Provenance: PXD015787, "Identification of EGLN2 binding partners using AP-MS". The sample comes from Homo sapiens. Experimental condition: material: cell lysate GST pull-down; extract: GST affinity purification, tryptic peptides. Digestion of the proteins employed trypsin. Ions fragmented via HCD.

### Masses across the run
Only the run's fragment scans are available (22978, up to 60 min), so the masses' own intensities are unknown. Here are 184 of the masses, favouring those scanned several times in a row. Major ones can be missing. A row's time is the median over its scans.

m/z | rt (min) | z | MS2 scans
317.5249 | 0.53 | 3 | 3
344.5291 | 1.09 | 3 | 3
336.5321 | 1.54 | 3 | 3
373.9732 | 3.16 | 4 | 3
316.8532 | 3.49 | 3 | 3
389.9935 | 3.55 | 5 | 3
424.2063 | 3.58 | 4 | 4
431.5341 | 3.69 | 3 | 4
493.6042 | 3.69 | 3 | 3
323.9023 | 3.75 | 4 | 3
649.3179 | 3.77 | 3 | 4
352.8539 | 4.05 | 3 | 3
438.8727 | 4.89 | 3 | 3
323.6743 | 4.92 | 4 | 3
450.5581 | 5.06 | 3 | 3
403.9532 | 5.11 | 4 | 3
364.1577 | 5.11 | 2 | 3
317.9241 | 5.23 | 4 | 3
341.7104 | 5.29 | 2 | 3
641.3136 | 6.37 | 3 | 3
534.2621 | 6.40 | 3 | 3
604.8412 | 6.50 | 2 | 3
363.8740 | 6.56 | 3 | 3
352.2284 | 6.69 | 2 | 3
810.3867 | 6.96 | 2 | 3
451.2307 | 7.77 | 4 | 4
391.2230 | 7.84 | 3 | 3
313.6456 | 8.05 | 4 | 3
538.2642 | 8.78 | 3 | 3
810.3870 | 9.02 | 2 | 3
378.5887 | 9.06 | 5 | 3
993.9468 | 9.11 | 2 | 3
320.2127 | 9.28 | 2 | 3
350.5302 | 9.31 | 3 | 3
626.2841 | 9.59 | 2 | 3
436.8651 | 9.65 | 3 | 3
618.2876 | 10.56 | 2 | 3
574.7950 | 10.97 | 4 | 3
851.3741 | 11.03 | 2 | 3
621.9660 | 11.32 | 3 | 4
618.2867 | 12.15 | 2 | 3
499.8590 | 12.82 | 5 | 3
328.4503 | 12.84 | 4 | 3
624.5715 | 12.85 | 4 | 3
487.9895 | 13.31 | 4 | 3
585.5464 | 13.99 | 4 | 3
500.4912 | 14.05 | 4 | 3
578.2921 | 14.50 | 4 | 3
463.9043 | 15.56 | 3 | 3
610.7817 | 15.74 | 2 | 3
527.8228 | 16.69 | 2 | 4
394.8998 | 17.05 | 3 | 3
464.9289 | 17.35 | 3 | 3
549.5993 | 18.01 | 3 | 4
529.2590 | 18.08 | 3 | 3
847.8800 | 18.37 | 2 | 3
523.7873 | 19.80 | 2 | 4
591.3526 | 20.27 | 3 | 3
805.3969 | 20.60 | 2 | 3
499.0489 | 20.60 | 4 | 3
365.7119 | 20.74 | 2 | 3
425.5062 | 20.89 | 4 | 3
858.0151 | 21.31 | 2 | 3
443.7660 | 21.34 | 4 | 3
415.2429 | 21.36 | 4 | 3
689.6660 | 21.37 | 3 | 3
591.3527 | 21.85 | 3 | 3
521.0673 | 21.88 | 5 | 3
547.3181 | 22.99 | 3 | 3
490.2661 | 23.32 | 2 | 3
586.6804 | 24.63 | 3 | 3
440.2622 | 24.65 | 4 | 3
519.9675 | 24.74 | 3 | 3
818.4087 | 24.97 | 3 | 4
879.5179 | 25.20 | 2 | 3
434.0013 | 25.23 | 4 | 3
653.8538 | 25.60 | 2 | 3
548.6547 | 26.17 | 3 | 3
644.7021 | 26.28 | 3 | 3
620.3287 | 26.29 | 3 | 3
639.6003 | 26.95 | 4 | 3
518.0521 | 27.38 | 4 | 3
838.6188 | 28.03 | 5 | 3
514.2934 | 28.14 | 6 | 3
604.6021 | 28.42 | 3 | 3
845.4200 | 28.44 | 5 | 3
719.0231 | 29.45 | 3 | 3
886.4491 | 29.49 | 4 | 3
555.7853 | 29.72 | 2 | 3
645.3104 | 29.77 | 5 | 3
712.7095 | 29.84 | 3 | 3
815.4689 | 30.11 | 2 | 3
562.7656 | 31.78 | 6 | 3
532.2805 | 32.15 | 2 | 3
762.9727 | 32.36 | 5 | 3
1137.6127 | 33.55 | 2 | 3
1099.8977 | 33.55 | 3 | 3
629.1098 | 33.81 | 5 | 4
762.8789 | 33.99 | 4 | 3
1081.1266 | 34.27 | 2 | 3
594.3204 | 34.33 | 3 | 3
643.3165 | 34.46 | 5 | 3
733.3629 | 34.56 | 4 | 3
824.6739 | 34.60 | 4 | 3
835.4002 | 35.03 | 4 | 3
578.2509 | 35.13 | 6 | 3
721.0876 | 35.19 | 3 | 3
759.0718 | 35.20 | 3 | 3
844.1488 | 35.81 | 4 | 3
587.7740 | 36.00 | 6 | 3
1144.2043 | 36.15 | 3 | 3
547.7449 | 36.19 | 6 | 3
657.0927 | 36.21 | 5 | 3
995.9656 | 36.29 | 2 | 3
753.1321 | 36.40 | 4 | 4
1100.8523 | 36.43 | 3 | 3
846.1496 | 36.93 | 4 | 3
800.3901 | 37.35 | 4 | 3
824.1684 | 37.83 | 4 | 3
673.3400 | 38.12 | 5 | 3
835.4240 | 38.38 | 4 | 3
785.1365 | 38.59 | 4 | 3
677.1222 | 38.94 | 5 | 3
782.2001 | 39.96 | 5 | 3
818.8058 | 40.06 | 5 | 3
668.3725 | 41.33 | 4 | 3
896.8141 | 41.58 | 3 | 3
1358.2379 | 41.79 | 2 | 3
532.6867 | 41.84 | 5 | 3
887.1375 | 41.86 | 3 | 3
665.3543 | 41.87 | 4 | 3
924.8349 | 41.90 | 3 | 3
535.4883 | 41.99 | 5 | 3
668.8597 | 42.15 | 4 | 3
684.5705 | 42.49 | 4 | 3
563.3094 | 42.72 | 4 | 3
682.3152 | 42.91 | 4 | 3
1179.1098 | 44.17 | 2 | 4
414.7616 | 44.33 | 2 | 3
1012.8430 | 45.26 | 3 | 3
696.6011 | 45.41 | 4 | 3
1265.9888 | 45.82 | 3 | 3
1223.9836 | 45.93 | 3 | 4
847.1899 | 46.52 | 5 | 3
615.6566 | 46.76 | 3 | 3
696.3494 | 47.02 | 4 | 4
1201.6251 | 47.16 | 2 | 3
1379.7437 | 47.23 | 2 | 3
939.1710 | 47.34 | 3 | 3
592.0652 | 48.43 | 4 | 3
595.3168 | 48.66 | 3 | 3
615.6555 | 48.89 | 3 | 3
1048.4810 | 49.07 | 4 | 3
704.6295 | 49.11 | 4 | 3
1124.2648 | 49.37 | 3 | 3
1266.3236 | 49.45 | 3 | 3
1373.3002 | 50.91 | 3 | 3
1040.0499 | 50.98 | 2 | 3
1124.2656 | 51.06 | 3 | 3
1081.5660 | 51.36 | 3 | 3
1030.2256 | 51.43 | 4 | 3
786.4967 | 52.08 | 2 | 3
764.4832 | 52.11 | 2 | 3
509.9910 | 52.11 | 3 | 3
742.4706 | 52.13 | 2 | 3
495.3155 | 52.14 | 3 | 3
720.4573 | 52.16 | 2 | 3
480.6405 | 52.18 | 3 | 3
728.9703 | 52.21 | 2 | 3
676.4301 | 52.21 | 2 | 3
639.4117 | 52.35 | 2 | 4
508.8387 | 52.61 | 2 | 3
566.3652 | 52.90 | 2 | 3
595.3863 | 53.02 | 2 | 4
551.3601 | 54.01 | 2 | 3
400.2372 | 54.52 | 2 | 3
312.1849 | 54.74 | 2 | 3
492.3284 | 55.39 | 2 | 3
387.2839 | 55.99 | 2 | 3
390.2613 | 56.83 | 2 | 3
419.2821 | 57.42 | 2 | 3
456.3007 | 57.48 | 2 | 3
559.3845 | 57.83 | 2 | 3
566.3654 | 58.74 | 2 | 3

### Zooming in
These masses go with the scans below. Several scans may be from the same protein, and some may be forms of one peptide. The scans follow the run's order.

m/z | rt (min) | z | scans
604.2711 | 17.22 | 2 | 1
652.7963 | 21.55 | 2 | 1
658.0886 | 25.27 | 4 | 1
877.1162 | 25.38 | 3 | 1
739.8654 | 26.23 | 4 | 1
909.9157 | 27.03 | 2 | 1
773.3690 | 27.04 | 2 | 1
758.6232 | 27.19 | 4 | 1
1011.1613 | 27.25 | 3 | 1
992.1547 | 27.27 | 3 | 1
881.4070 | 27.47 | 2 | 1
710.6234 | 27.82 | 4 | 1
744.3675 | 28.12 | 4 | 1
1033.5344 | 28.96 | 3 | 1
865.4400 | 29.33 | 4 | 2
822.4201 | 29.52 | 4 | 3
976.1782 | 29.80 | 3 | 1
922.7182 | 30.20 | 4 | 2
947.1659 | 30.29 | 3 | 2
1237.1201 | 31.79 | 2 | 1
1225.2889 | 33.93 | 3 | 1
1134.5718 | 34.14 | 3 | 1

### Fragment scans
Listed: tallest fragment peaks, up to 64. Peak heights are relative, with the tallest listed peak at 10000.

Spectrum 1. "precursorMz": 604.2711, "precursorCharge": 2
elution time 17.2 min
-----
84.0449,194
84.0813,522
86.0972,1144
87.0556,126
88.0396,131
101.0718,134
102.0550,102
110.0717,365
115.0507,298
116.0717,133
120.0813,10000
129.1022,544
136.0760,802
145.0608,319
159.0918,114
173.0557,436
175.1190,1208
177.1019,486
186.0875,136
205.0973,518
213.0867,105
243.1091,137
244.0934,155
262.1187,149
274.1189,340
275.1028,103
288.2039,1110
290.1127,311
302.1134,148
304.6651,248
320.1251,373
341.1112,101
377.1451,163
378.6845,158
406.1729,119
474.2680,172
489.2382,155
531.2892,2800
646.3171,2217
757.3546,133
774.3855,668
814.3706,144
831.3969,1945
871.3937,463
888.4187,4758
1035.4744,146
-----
Marked peaks:
y1 175.12
y2 288.20
y4 474.27
y5 531.29
y6 646.32
y8 831.40
y9 888.42
b2 173.06
b3 320.13
b4 377.15
y7-NH3 757.35
y7-H2O++ 378.68
y8-NH3 814.37
y9-NH3 871.39
b3-H2O 302.11
a1 88.04
a2 145.06
internal-GG-CO 87.06
internal-GG 115.05
internal-GF-CO 177.10
internal-GQ 186.09
internal-GF 205.10
internal-GGQ 243.11
internal-QD 244.09
internal-GFG 262.12
imm E-H2O 84.04
imm L/I 86.10
imm Q 101.07
imm E 102.06
imm F 120.08
Sequence: DGFGGQDGGELR - firm

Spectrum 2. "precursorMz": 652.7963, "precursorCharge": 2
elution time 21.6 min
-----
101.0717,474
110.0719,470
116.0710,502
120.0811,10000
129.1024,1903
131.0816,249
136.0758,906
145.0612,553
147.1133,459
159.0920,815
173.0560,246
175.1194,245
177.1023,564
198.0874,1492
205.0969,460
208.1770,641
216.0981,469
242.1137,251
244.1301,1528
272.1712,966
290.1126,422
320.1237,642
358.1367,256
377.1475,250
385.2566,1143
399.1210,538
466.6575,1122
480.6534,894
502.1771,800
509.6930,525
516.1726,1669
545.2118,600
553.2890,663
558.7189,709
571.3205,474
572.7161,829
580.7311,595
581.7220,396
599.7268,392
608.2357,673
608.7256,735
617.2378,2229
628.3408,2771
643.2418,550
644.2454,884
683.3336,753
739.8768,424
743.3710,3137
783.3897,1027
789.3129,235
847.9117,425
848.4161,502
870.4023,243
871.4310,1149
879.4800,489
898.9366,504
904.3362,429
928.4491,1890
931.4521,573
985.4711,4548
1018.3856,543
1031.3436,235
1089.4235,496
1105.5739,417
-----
Relative to scan 1, this peptide measures about 97.05 Da heavier. Shared peaks include that scan's b2, b3 and b4. Shifted by that mass: scan 1's y1 to 272.17 (y2 here), y2 to 385.26 (y3 here), y4 to 571.32 (y5 here), y5 to 628.34 (y6 here), y6 to 743.37 (y7 here).
Marked peaks:
y1 116.07
y2 272.17
y3 385.26
y5 571.32
y6 628.34
y7 743.37
y8 871.43
y9 928.45
y10 985.47
b2 173.06
b3 320.12
b4 377.15
a2 145.06
internal-GF-CO 177.10
internal-GF 205.10
internal-GGQD 358.14
imm Q 101.07
imm F 120.08
Sequence: DGFGGQDGGELRP - firm

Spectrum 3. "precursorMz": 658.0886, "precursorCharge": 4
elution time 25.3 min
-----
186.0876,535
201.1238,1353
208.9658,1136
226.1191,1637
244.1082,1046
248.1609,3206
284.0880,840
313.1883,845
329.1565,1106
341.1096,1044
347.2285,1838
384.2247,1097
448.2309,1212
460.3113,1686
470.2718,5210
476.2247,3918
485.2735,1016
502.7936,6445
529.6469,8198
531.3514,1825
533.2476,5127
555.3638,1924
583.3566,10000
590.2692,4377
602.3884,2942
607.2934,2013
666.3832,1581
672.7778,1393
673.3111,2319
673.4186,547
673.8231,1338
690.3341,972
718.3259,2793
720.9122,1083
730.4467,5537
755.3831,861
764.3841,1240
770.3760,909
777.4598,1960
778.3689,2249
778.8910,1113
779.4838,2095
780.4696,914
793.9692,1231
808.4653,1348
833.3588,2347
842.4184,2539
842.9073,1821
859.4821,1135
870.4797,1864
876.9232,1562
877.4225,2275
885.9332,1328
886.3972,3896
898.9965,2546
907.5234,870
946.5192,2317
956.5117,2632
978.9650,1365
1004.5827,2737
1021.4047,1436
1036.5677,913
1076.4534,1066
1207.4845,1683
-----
Marked peaks:
y2 248.16
y3 347.23
y4 460.31
y5 531.35
y6 602.39
y7 673.42
y8 730.45
y9 859.48
y10 946.52
y14++ 720.91
y15++ 777.46
y17++ 870.48
y18++ 899.00
y19++ 956.51
b3 329.16
b4 476.22
b5 533.25
b6 590.27
b7 718.33
b8 833.36
b11 1076.45
b13++ 673.31
b16++ 842.42
b17++ 885.93
b19++ 978.97
b17-H2O++ 876.92
b17-NH3++ 877.42
a4 448.23
a7 690.33
internal-GQ 186.09
internal-VT 201.12
Sequence: RDGFGGQDGGELRPLQSEGAAALVTK - firm

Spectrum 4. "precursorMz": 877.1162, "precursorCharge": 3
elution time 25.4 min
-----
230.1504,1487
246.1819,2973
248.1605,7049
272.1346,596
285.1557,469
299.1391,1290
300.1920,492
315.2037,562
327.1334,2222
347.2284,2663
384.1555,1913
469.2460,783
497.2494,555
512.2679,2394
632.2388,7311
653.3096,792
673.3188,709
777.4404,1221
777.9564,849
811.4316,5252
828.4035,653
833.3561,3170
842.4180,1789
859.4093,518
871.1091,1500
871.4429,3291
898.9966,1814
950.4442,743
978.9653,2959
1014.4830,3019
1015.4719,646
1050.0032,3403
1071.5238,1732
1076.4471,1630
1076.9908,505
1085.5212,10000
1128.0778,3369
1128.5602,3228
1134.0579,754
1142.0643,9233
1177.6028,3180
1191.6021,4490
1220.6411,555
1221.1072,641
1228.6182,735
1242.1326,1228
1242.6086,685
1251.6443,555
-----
Same neutral mass as scan 3, in a different charge state and at about the same time. Recurring here: that scan's b8, b11, b13++, b16++, b19++, y2, y3 and y18++.
Marked peaks:
y2 248.16
y3 347.23
y15++ 777.44
y18++ 899.00
b2 272.13
b8 833.36
b11 1076.45
b13++ 673.32
b16++ 842.42
b18++ 950.44
b19++ 978.97
b20++ 1014.48
b21++ 1050.00
b22++ 1085.52
b23++ 1142.06
b24++ 1191.60
b25++ 1242.13
y2-H2O 230.15
y25-NH3++ 1228.62
b22-NH3++ 1076.99
parent-H2O+++ 871.11
parent-NH3+++ 871.44
Sequence: RDGFGGQDGGELRPLQSEGAAALVTK - firm

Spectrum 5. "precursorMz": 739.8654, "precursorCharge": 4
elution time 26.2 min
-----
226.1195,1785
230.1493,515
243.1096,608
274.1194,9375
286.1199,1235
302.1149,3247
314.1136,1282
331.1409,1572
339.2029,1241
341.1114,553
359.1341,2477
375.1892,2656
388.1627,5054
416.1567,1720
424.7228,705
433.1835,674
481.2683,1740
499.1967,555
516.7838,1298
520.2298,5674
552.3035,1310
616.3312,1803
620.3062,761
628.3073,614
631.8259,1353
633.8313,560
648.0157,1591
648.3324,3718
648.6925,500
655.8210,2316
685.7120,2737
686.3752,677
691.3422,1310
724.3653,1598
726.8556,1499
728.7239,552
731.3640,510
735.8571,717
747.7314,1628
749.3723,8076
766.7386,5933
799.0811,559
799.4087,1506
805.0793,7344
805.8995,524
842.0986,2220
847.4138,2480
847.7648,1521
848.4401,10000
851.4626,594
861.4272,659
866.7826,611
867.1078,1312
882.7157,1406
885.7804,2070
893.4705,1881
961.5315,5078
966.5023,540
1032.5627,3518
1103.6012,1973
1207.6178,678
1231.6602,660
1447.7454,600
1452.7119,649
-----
Marked peaks:
y4 520.23
y5 648.33
y6 749.37
y6++ 375.19
y7 848.44
y7++ 424.72
y8 961.53
y8++ 481.27
y9 1032.56
y9++ 516.78
y10 1103.60
y10++ 552.30
y12 1231.66
y12++ 616.33
y14 1447.75
y14++ 724.37
y17++ 893.47
y18+++ 648.02
y19+++ 685.71
y20+++ 728.72
y21+++ 747.73
y22+++ 766.74
y23+++ 805.08
y24+++ 847.76
y25+++ 866.78
y26+++ 885.78
b3 302.11
b4 359.13
b5 416.16
y6-H2O 731.36
a3 274.12
a4 331.14
a5 388.16
internal-TK 230.15
internal-GGQ 243.11
internal-PLQ 339.20
Sequence: D[Dehydrated]GFGGQDGGELRPLQSEGAAALVTKGC[Carbamidomethyl]QR - fair / DGFGGQD[Dehydrated]GGELRPLQSEGAAALVTKGC[Carbamidomethyl]QR - speculative
The site of the modification is ambiguous.

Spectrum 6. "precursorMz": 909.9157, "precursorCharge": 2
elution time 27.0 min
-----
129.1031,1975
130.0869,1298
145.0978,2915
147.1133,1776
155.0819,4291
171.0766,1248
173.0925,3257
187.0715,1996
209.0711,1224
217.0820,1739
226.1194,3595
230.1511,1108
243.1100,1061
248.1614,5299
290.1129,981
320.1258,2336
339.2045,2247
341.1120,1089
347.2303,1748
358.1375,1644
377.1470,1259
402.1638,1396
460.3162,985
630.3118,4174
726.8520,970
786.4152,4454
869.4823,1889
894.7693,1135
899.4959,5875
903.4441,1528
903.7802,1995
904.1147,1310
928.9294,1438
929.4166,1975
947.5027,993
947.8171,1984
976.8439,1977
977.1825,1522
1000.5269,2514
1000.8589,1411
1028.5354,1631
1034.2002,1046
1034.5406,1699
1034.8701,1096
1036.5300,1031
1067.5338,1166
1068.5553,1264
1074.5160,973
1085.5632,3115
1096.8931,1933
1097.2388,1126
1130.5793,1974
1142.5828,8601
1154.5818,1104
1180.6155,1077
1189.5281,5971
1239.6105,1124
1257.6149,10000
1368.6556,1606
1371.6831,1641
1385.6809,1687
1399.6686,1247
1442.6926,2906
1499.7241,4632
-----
Relative to scan 2, this peptide measures about 514.24 Da heavier. Recurring here: scan 2's b3 and b4. Moved by the same mass: that scan's y1 to 630.31 (y6 here), y2 to 786.42 (y7 here), y3 to 899.50 (y8 here), y5 to 1085.56 (y10 here), y6 to 1142.58 (y11 here).
Marked peaks:
y6 630.31
y7 786.42
y8 899.50
y9 1028.54
y10 1085.56
y11 1142.58
y12 1257.61
y13 1385.68
y14 1442.69
y15 1499.72
b3 320.13
b4 377.15
b12 1189.53
b14 1399.67
y2-H2O 187.07
y4-H2O 402.16
y12-H2O 1239.61
y13-NH3 1368.66
internal-SE 217.08
internal-GGQ 243.11
internal-PLQ 339.20
internal-GGQD 358.14
Sequence: DGFGGQDGGELRPLQSEG - firm

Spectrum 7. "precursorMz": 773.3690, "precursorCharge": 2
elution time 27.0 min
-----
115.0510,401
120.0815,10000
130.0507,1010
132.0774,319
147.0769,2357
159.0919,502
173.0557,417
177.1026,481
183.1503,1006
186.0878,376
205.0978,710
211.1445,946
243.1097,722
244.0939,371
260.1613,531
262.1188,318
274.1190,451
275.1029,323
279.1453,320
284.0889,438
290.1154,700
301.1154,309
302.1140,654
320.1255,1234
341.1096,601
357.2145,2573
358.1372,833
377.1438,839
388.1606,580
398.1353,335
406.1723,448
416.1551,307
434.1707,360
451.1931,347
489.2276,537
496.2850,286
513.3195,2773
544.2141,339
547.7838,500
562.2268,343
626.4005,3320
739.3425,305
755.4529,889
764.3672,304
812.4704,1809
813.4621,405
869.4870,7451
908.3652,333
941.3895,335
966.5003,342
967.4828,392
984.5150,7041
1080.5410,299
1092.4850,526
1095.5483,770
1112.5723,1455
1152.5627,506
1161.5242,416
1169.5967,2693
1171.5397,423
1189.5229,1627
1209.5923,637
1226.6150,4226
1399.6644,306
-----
Against scan 2, the neutral mass is about 241.15 Da heavier. The peaks in common include scan 2's b2, b3 and b4. Moved by the same mass: scan 2's y1 to 357.21 (y3 here), y2 to 513.32 (y4 here), y3 to 626.40 (y5 here), y5 to 812.47 (y7 here), y6 to 869.49 (y8 here).
Marked peaks:
y1 147.08
y2 260.16
y3 357.21
y4 513.32
y5 626.40
y7 812.47
y8 869.49
y9 984.52
y10 1112.57
y11 1169.60
y12 1226.62
b2 173.06
b3 320.13
b4 377.14
b5 434.17
b6 562.23
b12 1189.52
b14 1399.66
y1-NH3 130.05
y4-NH3 496.29
y9-H2O 966.50
y9-NH3 967.48
y10-NH3 1095.55
y10-H2O++ 547.78
y11-NH3 1152.56
y12-NH3 1209.59
b3-H2O 302.11
b5-H2O 416.16
b6-H2O 544.21
a5 406.17
parent-H2O++ 764.37
internal-GG 115.05
internal-GF-CO 177.10
internal-PL-CO 183.15
internal-GQ 186.09
internal-GF 205.10
internal-PL 211.14
internal-GGQ 243.11
internal-QD 244.09
internal-GFG 262.12
internal-GQD 301.12
internal-GGQD 358.14
imm F 120.08
Sequence: DGFGGQDGGELRPLQ - firm

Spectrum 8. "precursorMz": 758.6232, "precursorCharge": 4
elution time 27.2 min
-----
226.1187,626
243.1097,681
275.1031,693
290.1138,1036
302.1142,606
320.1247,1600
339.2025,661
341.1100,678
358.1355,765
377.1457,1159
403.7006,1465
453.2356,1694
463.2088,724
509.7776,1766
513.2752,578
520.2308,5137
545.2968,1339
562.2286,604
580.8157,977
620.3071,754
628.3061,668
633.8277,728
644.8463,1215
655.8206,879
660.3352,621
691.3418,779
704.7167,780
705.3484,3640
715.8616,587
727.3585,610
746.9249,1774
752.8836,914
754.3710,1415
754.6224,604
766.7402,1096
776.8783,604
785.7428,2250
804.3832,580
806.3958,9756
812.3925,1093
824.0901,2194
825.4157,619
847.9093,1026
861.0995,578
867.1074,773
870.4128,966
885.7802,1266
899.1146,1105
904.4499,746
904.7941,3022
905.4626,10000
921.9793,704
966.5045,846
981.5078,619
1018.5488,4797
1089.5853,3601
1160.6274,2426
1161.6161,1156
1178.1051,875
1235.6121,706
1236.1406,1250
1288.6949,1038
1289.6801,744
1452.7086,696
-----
Compared with scan 7, this peptide measures about 1485.74 Da heavier. Recurring here: that scan's b3, b4 and b6.
Marked peaks:
y3 463.21
y4 520.23
y5 705.35
y6 806.40
y6++ 403.70
y7 905.46
y7++ 453.24
y8 1018.55
y8++ 509.78
y9 1089.59
y9++ 545.30
y10 1160.63
y10++ 580.82
y12++ 644.85
y14++ 752.88
y17++ 921.98
y19+++ 704.72
y21+++ 766.74
y22++ 1178.11
y22+++ 785.74
y23+++ 824.09
y25+++ 885.78
y26+++ 904.79
b3 320.12
b4 377.15
b6 562.23
b3-H2O 302.11
parent-NH3++++ 754.37
internal-GGQ 243.11
internal-PLQ 339.20
internal-GGQD 358.14
parent-NH3++++ M+1 754.62
Sequence: DGFGGQDGGELRPLQSEGAAALVTK[Carbamidomethyl]GC[Carbamidomethyl]QR - good

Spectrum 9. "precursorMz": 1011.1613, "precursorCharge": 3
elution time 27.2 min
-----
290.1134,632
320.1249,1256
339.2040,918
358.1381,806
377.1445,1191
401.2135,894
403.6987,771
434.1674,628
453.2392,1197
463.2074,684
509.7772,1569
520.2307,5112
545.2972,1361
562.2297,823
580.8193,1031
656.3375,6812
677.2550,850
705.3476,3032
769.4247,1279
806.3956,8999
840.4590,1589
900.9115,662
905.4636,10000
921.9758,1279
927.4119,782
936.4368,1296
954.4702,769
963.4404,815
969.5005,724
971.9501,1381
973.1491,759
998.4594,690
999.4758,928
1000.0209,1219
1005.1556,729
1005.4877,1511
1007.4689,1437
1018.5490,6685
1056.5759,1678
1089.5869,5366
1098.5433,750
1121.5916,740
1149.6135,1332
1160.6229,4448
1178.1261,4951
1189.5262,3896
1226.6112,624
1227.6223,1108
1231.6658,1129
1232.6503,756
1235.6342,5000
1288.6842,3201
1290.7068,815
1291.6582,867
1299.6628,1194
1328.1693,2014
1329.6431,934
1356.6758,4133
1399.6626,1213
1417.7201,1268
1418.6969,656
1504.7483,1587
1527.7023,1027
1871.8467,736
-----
Same neutral mass as scan 8, at another charge and at about the same time. Shared peaks include scan 8's y8, y8++, y9, y9++, y10, y10++, y17++ and y22++.
Marked peaks:
y3 463.21
y4 520.23
y5 705.35
y6 806.40
y6++ 403.70
y7 905.46
y7++ 453.24
y8 1018.55
y8++ 509.78
y9 1089.59
y9++ 545.30
y10 1160.62
y10++ 580.82
y11 1231.67
y12 1288.68
y13 1417.72
y14 1504.75
y17++ 921.98
y18++ 1000.02
y19++ 1056.58
y21++ 1149.61
y22++ 1178.13
y23++ 1235.63
y24++ 1299.66
y25++ 1328.17
y26++ 1356.68
b3 320.12
b4 377.14
b5 434.17
b6 562.23
b7 677.26
b12 1189.53
b14 1399.66
b15 1527.70
b18++ 900.91
b19 1871.85
b19++ 936.44
b20++ 971.95
b21++ 1007.47
y23-H2O++ 1226.61
b19-H2O++ 927.41
b20-NH3++ 963.44
b21-H2O++ 998.46
parent-H2O+++ 1005.16
parent-NH3+++ 1005.49
internal-PLQ 339.20
internal-GGQD 358.14
Sequence: DGFGGQDGGELRPLQSEGAAALVTK[Carbamidomethyl]GC[Carbamidomethyl]QR - good

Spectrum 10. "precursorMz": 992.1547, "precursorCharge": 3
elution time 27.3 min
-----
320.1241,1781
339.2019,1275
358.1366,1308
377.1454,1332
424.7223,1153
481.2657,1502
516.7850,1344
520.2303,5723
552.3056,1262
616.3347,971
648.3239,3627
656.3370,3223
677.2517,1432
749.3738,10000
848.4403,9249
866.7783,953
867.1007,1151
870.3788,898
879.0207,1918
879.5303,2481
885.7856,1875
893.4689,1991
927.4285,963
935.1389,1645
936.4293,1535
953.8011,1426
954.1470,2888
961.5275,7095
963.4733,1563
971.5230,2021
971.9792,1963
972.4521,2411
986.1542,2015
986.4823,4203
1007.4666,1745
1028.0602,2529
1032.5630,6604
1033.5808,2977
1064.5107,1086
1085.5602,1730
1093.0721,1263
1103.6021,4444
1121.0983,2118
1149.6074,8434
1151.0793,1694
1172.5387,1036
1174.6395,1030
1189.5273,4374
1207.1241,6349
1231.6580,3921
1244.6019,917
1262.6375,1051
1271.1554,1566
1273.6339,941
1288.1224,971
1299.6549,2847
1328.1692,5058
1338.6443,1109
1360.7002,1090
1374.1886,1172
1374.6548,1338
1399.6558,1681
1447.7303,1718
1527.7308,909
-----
Against scan 9, the neutral mass is about 57.02 Da lighter. Shared peaks include that scan's b4, b7, b12, b14, b15, b19++, b21++ and y4. Moved by the same mass, divided by the ion's charge: that scan's y5 to 648.32, y6 to 749.37, y7 to 848.44, y7++ to 424.72, y8 to 961.53.
Marked peaks:
y4 520.23
y5 648.32
y6 749.37
y7 848.44
y7++ 424.72
y8 961.53
y8++ 481.27
y9 1032.56
y9++ 516.79
y10 1103.60
y10++ 552.31
y11 1174.64
y12 1231.66
y12++ 616.33
y13 1360.70
y14 1447.73
y17++ 893.47
y18++ 971.52
y19++ 1028.06
y21++ 1121.10
y22++ 1149.61
y23++ 1207.12
y24++ 1271.16
y25++ 1299.65
y26++ 1328.17
y26+++ 885.79
b3 320.12
b4 377.15
b7 677.25
b12 1189.53
b14 1399.66
b15 1527.73
b19++ 936.43
b21++ 1007.47
y24-NH3++ 1262.64
b19-H2O++ 927.43
parent-H2O+++ 986.15
parent-NH3+++ 986.48
internal-PLQ 339.20
internal-GGQD 358.14
Sequence: DGFGGQDGGELRPLQSEGAAALVTKGC[Carbamidomethyl]QR - firm

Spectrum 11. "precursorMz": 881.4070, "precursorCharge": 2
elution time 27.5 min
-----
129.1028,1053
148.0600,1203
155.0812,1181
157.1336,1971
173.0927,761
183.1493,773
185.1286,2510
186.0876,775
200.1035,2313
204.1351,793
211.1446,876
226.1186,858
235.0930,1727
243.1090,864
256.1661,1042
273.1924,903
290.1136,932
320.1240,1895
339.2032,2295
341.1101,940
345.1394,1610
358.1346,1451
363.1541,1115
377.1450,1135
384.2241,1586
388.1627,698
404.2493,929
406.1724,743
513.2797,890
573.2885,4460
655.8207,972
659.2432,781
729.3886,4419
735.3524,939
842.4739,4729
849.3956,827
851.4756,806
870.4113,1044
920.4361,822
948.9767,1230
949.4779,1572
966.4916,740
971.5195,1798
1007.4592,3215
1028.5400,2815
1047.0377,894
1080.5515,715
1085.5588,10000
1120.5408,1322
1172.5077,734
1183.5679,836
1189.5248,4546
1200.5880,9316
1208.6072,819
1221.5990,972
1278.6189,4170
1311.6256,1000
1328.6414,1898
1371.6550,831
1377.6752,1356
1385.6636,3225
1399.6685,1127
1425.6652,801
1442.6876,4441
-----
Relative to scan 6, the neutral mass is about 57.02 Da lighter. Recurring here: scan 6's b3, b4, b12 and b14. Moved by the same mass: scan 6's y6 to 573.29 (y5 here), y7 to 729.39 (y6 here), y8 to 842.47 (y7 here), y9 to 971.52 (y8 here), y10 to 1028.54 (y9 here).
Marked peaks:
y1 148.06
y2 235.09
y3 363.15
y5 573.29
y6 729.39
y7 842.47
y8 971.52
y9 1028.54
y10 1085.56
y11 1200.59
y12 1328.64
y13 1385.66
y14 1442.69
b3 320.12
b4 377.15
b12 1189.52
b14 1399.67
y3-H2O 345.14
y11-NH3 1183.57
y12-NH3 1311.63
y12-H2O++ 655.82
y14-NH3 1425.67
b7-H2O 659.24
b12-NH3 1172.51
internal-PL-CO 183.15
internal-GQ 186.09
internal-PL 211.14
internal-GGQ 243.11
internal-PLQ 339.20
internal-GGQD 358.13
Sequence: DGFGGQDGGELRPLQSE - firm

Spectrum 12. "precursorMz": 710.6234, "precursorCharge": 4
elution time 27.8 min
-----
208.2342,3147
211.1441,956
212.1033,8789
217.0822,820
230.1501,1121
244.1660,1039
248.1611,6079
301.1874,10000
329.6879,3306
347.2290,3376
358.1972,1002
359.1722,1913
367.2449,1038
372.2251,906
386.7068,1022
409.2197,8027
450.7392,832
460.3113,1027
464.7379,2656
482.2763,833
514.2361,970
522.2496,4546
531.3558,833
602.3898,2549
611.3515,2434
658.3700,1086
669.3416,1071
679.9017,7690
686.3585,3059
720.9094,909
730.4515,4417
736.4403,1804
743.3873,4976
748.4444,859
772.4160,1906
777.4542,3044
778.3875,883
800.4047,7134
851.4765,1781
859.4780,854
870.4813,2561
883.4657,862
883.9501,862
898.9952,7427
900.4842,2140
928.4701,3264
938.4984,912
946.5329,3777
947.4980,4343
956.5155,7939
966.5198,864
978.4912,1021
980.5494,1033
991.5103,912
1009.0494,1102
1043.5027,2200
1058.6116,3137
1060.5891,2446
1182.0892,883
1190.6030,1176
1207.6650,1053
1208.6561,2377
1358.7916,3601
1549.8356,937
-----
Against scan 4, the neutral mass is about 210.14 Da heavier. Shared peaks include scan 4's y2, y3, y15++ and y18++. Shifted by that mass, divided by the ion's charge: scan 4's b2 to 482.28 (b4 here), b8 to 1043.50 (b10 here), b13++ to 778.39 (b15++ here), b16++ to 947.50 (b18++ here), b22++ to 1190.60 (b24++ here).
Marked peaks:
y2 248.16
y3 347.23
y4 460.31
y5 531.36
y6 602.39
y8 730.45
y9 859.48
y10 946.53
y14++ 720.91
y15++ 777.45
y17++ 870.48
y18++ 899.00
y19++ 956.52
b2 211.14
b3 367.24
b4 482.28
b6 686.36
b7 743.39
b8 800.40
b9 928.47
b9++ 464.74
b10 1043.50
b10++ 522.25
b15++ 778.39
b17++ 883.47
b18++ 947.50
b24++ 1190.60
y2-H2O 230.15
b6-NH3 669.34
b24-NH3++ 1182.09
a6 658.37
a8 772.42
internal-SE 217.08
Sequence: PLRDGFGGQDGGELRPLQSEGAAALVTK - firm

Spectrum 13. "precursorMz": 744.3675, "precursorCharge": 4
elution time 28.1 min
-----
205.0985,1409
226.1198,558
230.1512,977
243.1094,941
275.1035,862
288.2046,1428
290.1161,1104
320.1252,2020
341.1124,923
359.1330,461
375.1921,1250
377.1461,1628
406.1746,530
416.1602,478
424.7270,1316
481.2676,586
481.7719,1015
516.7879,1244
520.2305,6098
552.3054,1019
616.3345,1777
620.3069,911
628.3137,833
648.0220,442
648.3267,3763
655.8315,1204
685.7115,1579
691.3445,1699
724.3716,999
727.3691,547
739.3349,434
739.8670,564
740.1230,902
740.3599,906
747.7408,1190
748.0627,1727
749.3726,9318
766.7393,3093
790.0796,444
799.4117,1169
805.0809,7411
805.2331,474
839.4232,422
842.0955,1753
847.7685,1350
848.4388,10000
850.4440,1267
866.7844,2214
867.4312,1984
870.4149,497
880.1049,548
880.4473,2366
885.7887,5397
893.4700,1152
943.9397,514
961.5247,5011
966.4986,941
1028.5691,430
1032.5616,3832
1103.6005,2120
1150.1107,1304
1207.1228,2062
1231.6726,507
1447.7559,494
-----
Same neutral mass as scan 10, at another charge. The peaks in common include scan 10's y10, y10++, y12, y12++, y14, y17++, y23++ and y26+++.
Marked peaks:
y4 520.23
y5 648.33
y6 749.37
y6++ 375.19
y7 848.44
y7++ 424.73
y8 961.52
y8++ 481.27
y9 1032.56
y9++ 516.79
y10 1103.60
y10++ 552.31
y12 1231.67
y12++ 616.33
y14 1447.76
y14++ 724.37
y17++ 893.47
y18+++ 648.02
y19+++ 685.71
y21+++ 747.74
y22+++ 766.74
y23++ 1207.12
y23+++ 805.08
y24+++ 847.77
y25+++ 866.78
y26+++ 885.79
b3 320.13
b4 377.15
b4-H2O 359.13
b5-H2O 416.16
parent-H2O++++ 739.87
parent-NH3++++ 740.12
internal-GF 205.10
internal-TK 230.15
internal-GGQ 243.11
Sequence: DGFGGQDGGELRPLQSEGAAALVTKGC[Carbamidomethyl]QR - firm

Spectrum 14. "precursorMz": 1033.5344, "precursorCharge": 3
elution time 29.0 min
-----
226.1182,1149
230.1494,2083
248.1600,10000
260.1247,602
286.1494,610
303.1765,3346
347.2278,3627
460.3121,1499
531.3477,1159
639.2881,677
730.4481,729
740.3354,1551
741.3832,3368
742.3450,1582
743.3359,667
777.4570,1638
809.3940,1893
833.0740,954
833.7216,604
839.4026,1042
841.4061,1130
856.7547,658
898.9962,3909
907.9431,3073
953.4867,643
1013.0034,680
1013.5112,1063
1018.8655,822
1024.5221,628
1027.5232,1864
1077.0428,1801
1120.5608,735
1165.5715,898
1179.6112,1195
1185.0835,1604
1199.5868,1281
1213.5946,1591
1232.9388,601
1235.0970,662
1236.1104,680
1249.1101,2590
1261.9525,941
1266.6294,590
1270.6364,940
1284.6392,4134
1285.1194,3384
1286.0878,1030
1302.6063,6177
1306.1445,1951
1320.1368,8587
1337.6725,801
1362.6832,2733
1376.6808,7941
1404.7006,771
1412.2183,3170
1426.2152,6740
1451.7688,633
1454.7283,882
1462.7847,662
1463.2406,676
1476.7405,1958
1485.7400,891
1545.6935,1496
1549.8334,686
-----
Relative to scan 12, this peptide measures about 259.12 Da heavier. Recurring here: scan 12's y2, y3, y4, y5, y8, y15++ and y18++. Moved by the same mass, divided by the ion's charge: scan 12's b4 to 741.38 (b7 here), b10 to 1302.61 (b13 here), b15++ to 907.94 (b18++ here), b17++ to 1013.00 (b20++ here), b18++ to 1077.04 (b21++ here).
Marked peaks:
y2 248.16
y3 347.23
y4 460.31
y5 531.35
y8 730.45
y15++ 777.46
y18++ 899.00
y24++ 1179.61
b3 260.12
b7 741.38
b13 1302.61
b16 1545.69
b18++ 907.94
b20++ 1013.00
b21++ 1077.04
b22++ 1120.56
b23++ 1185.08
b24++ 1213.59
b25++ 1249.11
b26++ 1284.64
b27++ 1320.14
b28++ 1376.68
b29++ 1426.22
b30++ 1476.74
y2-H2O 230.15
y26-H2O++ 1306.14
y27-H2O++ 1362.68
y29-H2O++ 1454.73
parent-H2O+++ 1027.52
b20++ M+1 1013.51
Sequence: TASPLRDGFGGQDGGELRPLQSEGAAALVTK - firm

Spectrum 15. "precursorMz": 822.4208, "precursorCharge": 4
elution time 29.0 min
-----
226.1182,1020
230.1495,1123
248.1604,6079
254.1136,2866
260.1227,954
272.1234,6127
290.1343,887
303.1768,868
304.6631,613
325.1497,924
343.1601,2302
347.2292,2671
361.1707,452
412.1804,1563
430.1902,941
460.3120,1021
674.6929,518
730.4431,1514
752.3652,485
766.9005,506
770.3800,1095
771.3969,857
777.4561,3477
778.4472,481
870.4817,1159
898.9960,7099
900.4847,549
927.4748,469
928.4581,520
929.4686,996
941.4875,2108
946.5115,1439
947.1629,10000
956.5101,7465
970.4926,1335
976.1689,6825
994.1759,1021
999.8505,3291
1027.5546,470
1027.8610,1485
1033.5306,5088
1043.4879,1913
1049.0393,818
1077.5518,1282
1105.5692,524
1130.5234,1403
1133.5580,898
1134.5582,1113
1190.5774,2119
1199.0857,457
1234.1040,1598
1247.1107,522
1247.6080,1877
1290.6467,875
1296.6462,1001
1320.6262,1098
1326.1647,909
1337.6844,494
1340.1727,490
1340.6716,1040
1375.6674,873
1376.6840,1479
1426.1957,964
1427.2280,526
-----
Relative to scan 14, this peptide measures about 188.07 Da heavier. The peaks in common include scan 14's y2, y3, y4, y8, y15++ and y18++. Moved by the same mass: scan 14's b7 to 929.47 (b9 here).
Marked peaks:
y2 248.16
y3 347.23
y4 460.31
y8 730.44
y10 946.51
y15++ 777.46
y17++ 870.48
y18++ 899.00
y19++ 956.51
y21++ 1049.04
y22++ 1077.55
y28+++ 947.16
y29+++ 976.17
y30+++ 999.85
y31+++ 1033.53
b3 290.13
b4 361.17
b9 929.47
b11 1133.56
b12 1190.58
b13 1247.61
b14 1375.67
y2-H2O 230.15
b3-H2O 272.12
b4-H2O 343.16
b5-H2O 430.19
a11 1105.57
internal-TAS 260.12
b11 M+1 1134.56
Sequence: STTASPLRDGFGGQDGGELRPLQSEGAAALVTK - firm

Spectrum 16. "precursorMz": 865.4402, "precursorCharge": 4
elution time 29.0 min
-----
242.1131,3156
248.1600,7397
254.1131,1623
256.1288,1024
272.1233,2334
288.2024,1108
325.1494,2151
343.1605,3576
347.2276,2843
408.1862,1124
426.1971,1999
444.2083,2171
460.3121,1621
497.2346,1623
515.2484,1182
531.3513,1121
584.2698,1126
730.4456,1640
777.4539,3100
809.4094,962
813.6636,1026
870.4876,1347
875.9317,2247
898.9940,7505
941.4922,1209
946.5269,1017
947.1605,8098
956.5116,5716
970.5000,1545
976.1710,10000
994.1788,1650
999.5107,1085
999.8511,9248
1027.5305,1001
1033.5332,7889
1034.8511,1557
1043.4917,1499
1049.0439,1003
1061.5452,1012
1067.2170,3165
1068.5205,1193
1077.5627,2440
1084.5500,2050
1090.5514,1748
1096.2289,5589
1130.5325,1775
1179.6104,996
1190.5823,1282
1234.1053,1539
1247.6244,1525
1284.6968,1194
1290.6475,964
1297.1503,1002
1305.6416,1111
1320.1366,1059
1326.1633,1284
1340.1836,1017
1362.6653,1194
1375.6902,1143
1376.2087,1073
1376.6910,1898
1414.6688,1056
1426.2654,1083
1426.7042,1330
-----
Against scan 15, this peptide measures about 172.08 Da heavier. Shared peaks include that scan's y18++, y19++, y21++, y22++, y28+++, y29+++, y30+++ and y31+++. Shifted by that mass: scan 15's b11 to 1305.64 (b13 here), b12 to 1362.67 (b14 here).
Marked peaks:
y2 248.16
y3 347.23
y4 460.31
y5 531.35
y8 730.45
y10 946.53
y15++ 777.45
y17++ 870.49
y18++ 898.99
y19++ 956.51
y21++ 1049.04
y22++ 1077.56
y24++ 1179.61
y28+++ 947.16
y29+++ 976.17
y30+++ 999.85
y31+++ 1033.53
y32+++ 1067.22
y33+++ 1096.23
b13 1305.64
b14 1362.67
b3-H2O 242.11
b4-H2O 343.16
b5-H2O 444.21
b6-H2O 515.25
internal-ASP 256.13
Sequence: ATSTTASPLRDGFGGQDGGELRPLQSEGAAALVTK - firm

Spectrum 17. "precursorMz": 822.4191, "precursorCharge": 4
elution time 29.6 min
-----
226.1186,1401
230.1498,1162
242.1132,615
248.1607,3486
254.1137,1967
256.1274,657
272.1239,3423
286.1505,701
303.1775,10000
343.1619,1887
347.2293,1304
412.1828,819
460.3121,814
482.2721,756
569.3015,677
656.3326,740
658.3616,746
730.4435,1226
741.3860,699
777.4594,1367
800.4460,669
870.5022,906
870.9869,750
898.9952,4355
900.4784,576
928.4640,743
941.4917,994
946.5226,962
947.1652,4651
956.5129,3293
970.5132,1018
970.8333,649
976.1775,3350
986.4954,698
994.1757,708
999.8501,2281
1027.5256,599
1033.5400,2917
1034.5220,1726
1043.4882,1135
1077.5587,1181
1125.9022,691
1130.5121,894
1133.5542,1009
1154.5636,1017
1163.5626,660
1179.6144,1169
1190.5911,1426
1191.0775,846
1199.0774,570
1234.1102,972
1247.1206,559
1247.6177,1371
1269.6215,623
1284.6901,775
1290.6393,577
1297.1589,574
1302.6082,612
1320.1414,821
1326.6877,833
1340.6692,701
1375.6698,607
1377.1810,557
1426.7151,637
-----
Same precursor as scan 15. Shared peaks include that scan's y15++, y18++, y19++, y22++, y28+++, y29+++, y30+++ and y31+++.
Marked peaks:
y2 248.16
y3 347.23
y4 460.31
y8 730.44
y10 946.52
y15++ 777.46
y17++ 870.50
y18++ 899.00
y19++ 956.51
y22++ 1077.56
y24++ 1179.61
y28+++ 947.17
y29+++ 976.18
y30+++ 999.85
y31+++ 1033.54
b10 986.50
b11 1133.55
b12 1190.59
b13 1247.62
b14 1375.67
y2-H2O 230.15
b3-H2O 272.12
b4-H2O 343.16
internal-PLRD 482.27
Sequence: STTASPLRDGFGGQDGGELRPLQSEGAAALVTK - firm

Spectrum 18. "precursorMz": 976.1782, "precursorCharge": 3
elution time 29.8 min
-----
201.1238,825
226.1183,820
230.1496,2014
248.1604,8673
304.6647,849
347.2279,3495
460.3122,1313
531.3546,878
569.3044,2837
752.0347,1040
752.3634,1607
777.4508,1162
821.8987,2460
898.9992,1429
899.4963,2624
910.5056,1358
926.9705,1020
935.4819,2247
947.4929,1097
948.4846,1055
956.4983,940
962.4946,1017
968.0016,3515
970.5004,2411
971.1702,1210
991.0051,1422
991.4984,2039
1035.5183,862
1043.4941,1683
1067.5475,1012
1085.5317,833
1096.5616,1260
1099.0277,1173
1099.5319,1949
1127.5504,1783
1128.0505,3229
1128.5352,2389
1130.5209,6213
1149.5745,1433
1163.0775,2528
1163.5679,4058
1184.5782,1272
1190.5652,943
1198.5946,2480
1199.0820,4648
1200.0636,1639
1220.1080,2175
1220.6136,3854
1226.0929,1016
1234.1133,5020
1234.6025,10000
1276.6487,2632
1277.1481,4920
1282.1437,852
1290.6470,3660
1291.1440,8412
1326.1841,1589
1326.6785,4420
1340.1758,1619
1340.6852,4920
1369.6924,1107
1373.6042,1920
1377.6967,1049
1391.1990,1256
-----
Against scan 12, the neutral mass is about 87.05 Da heavier. Recurring here: scan 12's y2, y3, y4, y5, y15++, y18++ and y19++. Moved by the same mass, divided by the ion's charge: scan 12's b15++ to 821.90 (b16++ here), b17++ to 926.97 (b18++ here), b18++ to 991.01 (b19++ here), b24++ to 1234.11 (b25++ here).
Marked peaks:
y2 248.16
y3 347.23
y4 460.31
y5 531.35
y15++ 777.45
y18++ 899.00
y19++ 956.50
b5 569.30
b11 1130.52
b14 1373.60
b16++ 821.90
b18++ 926.97
b19++ 991.01
b21++ 1099.03
b22++ 1127.55
b23++ 1163.08
b24++ 1198.59
b25++ 1234.11
b26++ 1290.65
b27++ 1340.18
y2-H2O 230.15
y19-H2O++ 947.49
b6-H2O++ 304.66
b26-NH3++ 1282.14
parent-NH3+++ 970.50
y18++ M+1 899.50
b19++ M+1 991.50
b21++ M+1 1099.53
b22++ M+1 1128.05
b26++ M+1 1291.14
b27++ M+1 1340.69
Sequence: SPLRDGFGGQDGGELRPLQSEGAAALVTK - good

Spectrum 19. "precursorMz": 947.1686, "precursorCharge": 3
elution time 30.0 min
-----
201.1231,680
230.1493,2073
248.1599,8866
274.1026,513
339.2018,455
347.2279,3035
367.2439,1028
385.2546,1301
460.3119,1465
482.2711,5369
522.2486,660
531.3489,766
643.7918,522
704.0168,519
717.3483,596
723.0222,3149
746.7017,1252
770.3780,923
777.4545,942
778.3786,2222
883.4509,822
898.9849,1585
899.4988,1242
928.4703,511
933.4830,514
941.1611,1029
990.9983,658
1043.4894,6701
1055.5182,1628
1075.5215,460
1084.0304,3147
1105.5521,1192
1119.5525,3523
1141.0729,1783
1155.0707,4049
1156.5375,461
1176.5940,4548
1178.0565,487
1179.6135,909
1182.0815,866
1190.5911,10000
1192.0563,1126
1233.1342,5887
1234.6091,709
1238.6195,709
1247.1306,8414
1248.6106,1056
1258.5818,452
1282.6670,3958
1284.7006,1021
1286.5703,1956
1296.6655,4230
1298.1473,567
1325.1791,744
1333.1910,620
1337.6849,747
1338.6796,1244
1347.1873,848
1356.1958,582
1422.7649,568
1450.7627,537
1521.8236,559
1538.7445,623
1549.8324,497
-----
The same neutral mass as scan 12, in a different charge state, but 2 min later. The peaks in common include that scan's b17++, b24++, y2, y3, y4, y5, y15++ and y18++.
Marked peaks:
y2 248.16
y3 347.23
y4 460.31
y5 531.35
y13 1284.70
y15++ 777.45
y18++ 898.98
y24++ 1179.61
b3 367.24
b4 482.27
b9 928.47
b10 1043.49
b10++ 522.25
b13 1286.57
b13++ 643.79
b15++ 778.38
b17++ 883.45
b19++ 991.00
b20++ 1055.52
b21++ 1084.03
b22++ 1119.55
b23++ 1155.07
b24++ 1190.59
b25++ 1247.13
b26++ 1296.67
b27++ 1347.19
y2-H2O 230.15
b15-NH3 1538.74
b21-NH3++ 1075.52
b24-NH3++ 1182.08
b25-NH3++ 1238.62
b27-NH3++ 1338.68
a13 1258.58
parent-H2O+++ 941.16
internal-VT 201.12
internal-SEG 274.10
internal-PLQ 339.20
Sequence: PLRDGFGGQDGGELRPLQSEGAAALVTK - good

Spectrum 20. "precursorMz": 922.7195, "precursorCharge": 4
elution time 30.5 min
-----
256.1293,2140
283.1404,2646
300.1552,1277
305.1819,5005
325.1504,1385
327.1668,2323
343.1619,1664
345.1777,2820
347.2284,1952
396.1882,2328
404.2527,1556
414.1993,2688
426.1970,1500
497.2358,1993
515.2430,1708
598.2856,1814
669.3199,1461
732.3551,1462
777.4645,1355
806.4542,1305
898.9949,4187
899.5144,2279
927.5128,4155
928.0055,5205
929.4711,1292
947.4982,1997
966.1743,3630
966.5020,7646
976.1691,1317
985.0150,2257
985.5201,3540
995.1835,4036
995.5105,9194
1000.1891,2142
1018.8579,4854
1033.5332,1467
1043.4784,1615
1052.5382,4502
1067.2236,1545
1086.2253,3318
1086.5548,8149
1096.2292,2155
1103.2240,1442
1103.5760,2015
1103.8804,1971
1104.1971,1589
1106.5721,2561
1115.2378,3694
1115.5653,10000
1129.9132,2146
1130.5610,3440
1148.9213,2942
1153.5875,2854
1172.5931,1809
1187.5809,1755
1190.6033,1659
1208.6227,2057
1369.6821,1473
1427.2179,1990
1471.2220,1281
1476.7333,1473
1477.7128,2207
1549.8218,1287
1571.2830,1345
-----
Marked peaks:
y2 305.18
y3 404.25
y17++ 898.99
y18++ 927.51
y19++ 985.02
y28+++ 966.17
y29+++ 995.18
y30+++ 1018.86
y31+++ 1052.54
y32+++ 1086.23
y33+++ 1115.24
y34+++ 1148.92
y35+++ 1172.59
b4 345.18
b15 1477.71
y10-H2O 985.52
b4-H2O 327.17
b5-H2O 414.20
b6-H2O 515.24
b30-NH3++ 1471.22
internal-ASP 256.13
internal-GEL 300.16
y28+++ M+1 966.50
y29+++ M+1 995.51
y32+++ M+1 1086.55
y33+++ M+1 1115.57
Sequence: ATATSTTASPLRDGFGGQDGGELRPLQSEGAAALVTK[Carbamidomethyl] - speculative / ATATSTTASPLRDGFGGQDGGE[Carbamidomethyl]LRPLQSEGAAALVTK - speculative / ATATSTTASPLRDGFGGQDGGELRPLQSE[Carbamidomethyl]GAAALVTK - speculative
The site of the modification is ambiguous.

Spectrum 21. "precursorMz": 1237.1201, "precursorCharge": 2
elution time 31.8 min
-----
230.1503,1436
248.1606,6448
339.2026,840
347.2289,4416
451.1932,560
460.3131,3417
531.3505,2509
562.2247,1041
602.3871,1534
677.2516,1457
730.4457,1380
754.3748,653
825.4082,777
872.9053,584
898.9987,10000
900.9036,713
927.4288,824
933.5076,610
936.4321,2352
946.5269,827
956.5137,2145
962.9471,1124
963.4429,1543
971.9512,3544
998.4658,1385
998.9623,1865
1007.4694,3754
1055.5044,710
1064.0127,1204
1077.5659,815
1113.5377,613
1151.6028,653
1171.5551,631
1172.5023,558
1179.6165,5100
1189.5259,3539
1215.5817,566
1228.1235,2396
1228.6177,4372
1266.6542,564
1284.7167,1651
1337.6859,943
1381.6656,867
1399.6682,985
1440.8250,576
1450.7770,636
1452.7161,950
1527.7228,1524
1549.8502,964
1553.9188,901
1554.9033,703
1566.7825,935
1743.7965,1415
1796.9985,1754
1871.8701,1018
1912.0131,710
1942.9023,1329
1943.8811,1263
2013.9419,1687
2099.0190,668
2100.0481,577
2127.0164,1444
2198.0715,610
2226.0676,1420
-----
Against scan 3, this peptide measures about 156.10 Da lighter. Recurring here: scan 3's y3, y4, y5, y6, y8, y10, y18++ and y19++. Moved by the same mass, divided by the ion's charge: scan 3's b7 to 562.22 (b6 here), b8 to 677.25 (b7 here), b19++ to 900.90 (b18++ here).
Marked peaks:
y2 248.16
y3 347.23
y4 460.31
y5 531.35
y6 602.39
y8 730.45
y10 946.53
y13 1284.72
y14 1440.83
y15 1553.92
y18 1797.00
y18++ 899.00
y19 1912.01
y19++ 956.51
y22++ 1077.57
y24++ 1179.62
b6 562.22
b7 677.25
b12 1189.53
b14 1399.67
b15 1527.72
b17 1743.80
b18++ 900.90
b19 1871.87
b19++ 936.43
b20 1942.90
b20++ 971.95
b21 2013.94
b21++ 1007.47
b22 2127.02
b22++ 1064.01
b23 2226.07
b23++ 1113.54
y2-H2O 230.15
b12-NH3 1172.50
b14-H2O 1381.67
b19-H2O++ 927.43
b20-H2O++ 962.95
b20-NH3++ 963.44
b21-H2O++ 998.47
b21-NH3++ 998.96
b22-NH3++ 1055.50
a22 2099.02
parent-H2O++ 1228.12
parent-NH3++ 1228.62
internal-PLQ 339.20
Sequence: DGFGGQDGGELRPLQSEGAAALVTK - firm

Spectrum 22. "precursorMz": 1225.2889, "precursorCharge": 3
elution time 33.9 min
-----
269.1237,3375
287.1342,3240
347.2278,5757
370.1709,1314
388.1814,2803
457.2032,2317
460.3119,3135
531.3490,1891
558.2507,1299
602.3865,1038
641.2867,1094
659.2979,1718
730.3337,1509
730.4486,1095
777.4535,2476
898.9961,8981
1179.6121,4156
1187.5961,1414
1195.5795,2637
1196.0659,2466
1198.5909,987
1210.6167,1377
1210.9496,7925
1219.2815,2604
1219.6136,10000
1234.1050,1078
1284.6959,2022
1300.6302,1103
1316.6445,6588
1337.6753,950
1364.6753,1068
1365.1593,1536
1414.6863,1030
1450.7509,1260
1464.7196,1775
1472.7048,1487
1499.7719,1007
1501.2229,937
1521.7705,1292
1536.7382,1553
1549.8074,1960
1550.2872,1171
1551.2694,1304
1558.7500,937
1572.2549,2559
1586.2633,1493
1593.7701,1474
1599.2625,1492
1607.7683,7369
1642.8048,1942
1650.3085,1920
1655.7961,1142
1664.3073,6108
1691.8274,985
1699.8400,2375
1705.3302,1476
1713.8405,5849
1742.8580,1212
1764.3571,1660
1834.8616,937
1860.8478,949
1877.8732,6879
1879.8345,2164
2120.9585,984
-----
Marked peaks: -
Sequence: unidentified

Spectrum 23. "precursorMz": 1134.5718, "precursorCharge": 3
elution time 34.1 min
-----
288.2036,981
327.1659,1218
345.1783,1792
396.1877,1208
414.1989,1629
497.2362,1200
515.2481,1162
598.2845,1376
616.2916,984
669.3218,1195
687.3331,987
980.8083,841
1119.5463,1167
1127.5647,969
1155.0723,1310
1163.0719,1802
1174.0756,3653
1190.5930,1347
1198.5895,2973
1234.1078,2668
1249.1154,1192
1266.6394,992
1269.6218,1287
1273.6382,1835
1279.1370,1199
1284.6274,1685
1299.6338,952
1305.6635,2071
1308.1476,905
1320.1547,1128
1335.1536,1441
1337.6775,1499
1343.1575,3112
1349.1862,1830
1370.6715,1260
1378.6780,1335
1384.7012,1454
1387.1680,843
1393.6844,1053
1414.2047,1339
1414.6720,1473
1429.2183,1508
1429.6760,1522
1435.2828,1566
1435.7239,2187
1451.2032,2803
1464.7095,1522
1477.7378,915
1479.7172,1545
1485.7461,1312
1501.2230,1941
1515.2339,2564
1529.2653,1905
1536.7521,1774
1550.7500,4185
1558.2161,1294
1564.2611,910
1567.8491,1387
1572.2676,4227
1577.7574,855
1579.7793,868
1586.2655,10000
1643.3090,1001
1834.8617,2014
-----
Marked peaks:
y16 1567.85
y26++ 1305.66
y27++ 1349.19
y28++ 1384.70
y30++ 1485.75
y31++ 1529.27
y32++ 1579.78
b4 345.18
b13 1273.64
b15 1477.74
b19 1834.86
b24++ 1174.08
b26++ 1279.14
b27++ 1343.16
b29++ 1451.20
b30++ 1479.72
b31++ 1515.23
b32++ 1550.75
b33++ 1586.27
b4-H2O 327.17
b5-H2O 414.20
b6-H2O 515.25
b7-H2O 616.29
b8-H2O 687.33
b33-NH3++ 1577.76
Sequence: ATATSTTASPLRDGFGGQDGGELRPLQSEGAAALV - firm

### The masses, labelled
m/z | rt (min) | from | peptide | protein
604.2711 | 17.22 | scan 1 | DGFGGQDGGELR | EGLN2
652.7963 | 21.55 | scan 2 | DGFGGQDGGELRP | EGLN2
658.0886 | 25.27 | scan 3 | RDGFGGQDGGELRPLQSEGAAALVTK | EGLN2
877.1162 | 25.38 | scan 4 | RDGFGGQDGGELRPLQSEGAAALVTK | EGLN2
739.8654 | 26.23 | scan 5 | D[Dehydrated]GFGGQDGGELRPLQSEGAAALVTKGC[Carbamidomethyl]QR (site uncertain) | EGLN2
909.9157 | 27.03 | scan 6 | DGFGGQDGGELRPLQSEG | EGLN2
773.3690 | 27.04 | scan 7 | DGFGGQDGGELRPLQ | EGLN2
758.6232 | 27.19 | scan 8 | DGFGGQDGGELRPLQSEGAAALVTK[Carbamidomethyl]GC[Carbamidomethyl]QR | EGLN2
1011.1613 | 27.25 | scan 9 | DGFGGQDGGELRPLQSEGAAALVTK[Carbamidomethyl]GC[Carbamidomethyl]QR | EGLN2
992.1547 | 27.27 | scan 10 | DGFGGQDGGELRPLQSEGAAALVTKGC[Carbamidomethyl]QR | EGLN2
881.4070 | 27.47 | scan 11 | DGFGGQDGGELRPLQSE | EGLN2
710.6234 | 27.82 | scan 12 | PLRDGFGGQDGGELRPLQSEGAAALVTK | EGLN2
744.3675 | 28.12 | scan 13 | DGFGGQDGGELRPLQSEGAAALVTKGC[Carbamidomethyl]QR | EGLN2
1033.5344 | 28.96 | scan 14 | TASPLRDGFGGQDGGELRPLQSEGAAALVTK | EGLN2
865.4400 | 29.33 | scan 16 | ATSTTASPLRDGFGGQDGGELRPLQSEGAAALVTK | EGLN2
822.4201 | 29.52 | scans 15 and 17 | STTASPLRDGFGGQDGGELRPLQSEGAAALVTK | EGLN2
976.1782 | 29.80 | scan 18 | SPLRDGFGGQDGGELRPLQSEGAAALVTK | EGLN2
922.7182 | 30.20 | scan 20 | ATATSTTASPLRDGFGGQDGGELRPLQSEGAAALVTK[Carbamidomethyl] (only a guess) | EGLN2, if the peptide is right
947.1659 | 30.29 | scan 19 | PLRDGFGGQDGGELRPLQSEGAAALVTK | EGLN2
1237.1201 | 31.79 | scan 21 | DGFGGQDGGELRPLQSEGAAALVTK | EGLN2
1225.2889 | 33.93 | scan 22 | unlabelled | -
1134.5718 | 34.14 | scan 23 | ATATSTTASPLRDGFGGQDGGELRPLQSEGAAALV | EGLN2

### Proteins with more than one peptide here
- Scans 1, 2, 3, 4, 5, 6, 7, 8, 9, 10, 11, 12, 13, 14, 15, 16, 17, 18, 19, 21 and 23: 14 peptides of Prolyl hydroxylase EGLN2 (EGLN2, Q96KS0). These scans cover residues 66-106 of its 407 residues. Scan 20 may belong here too.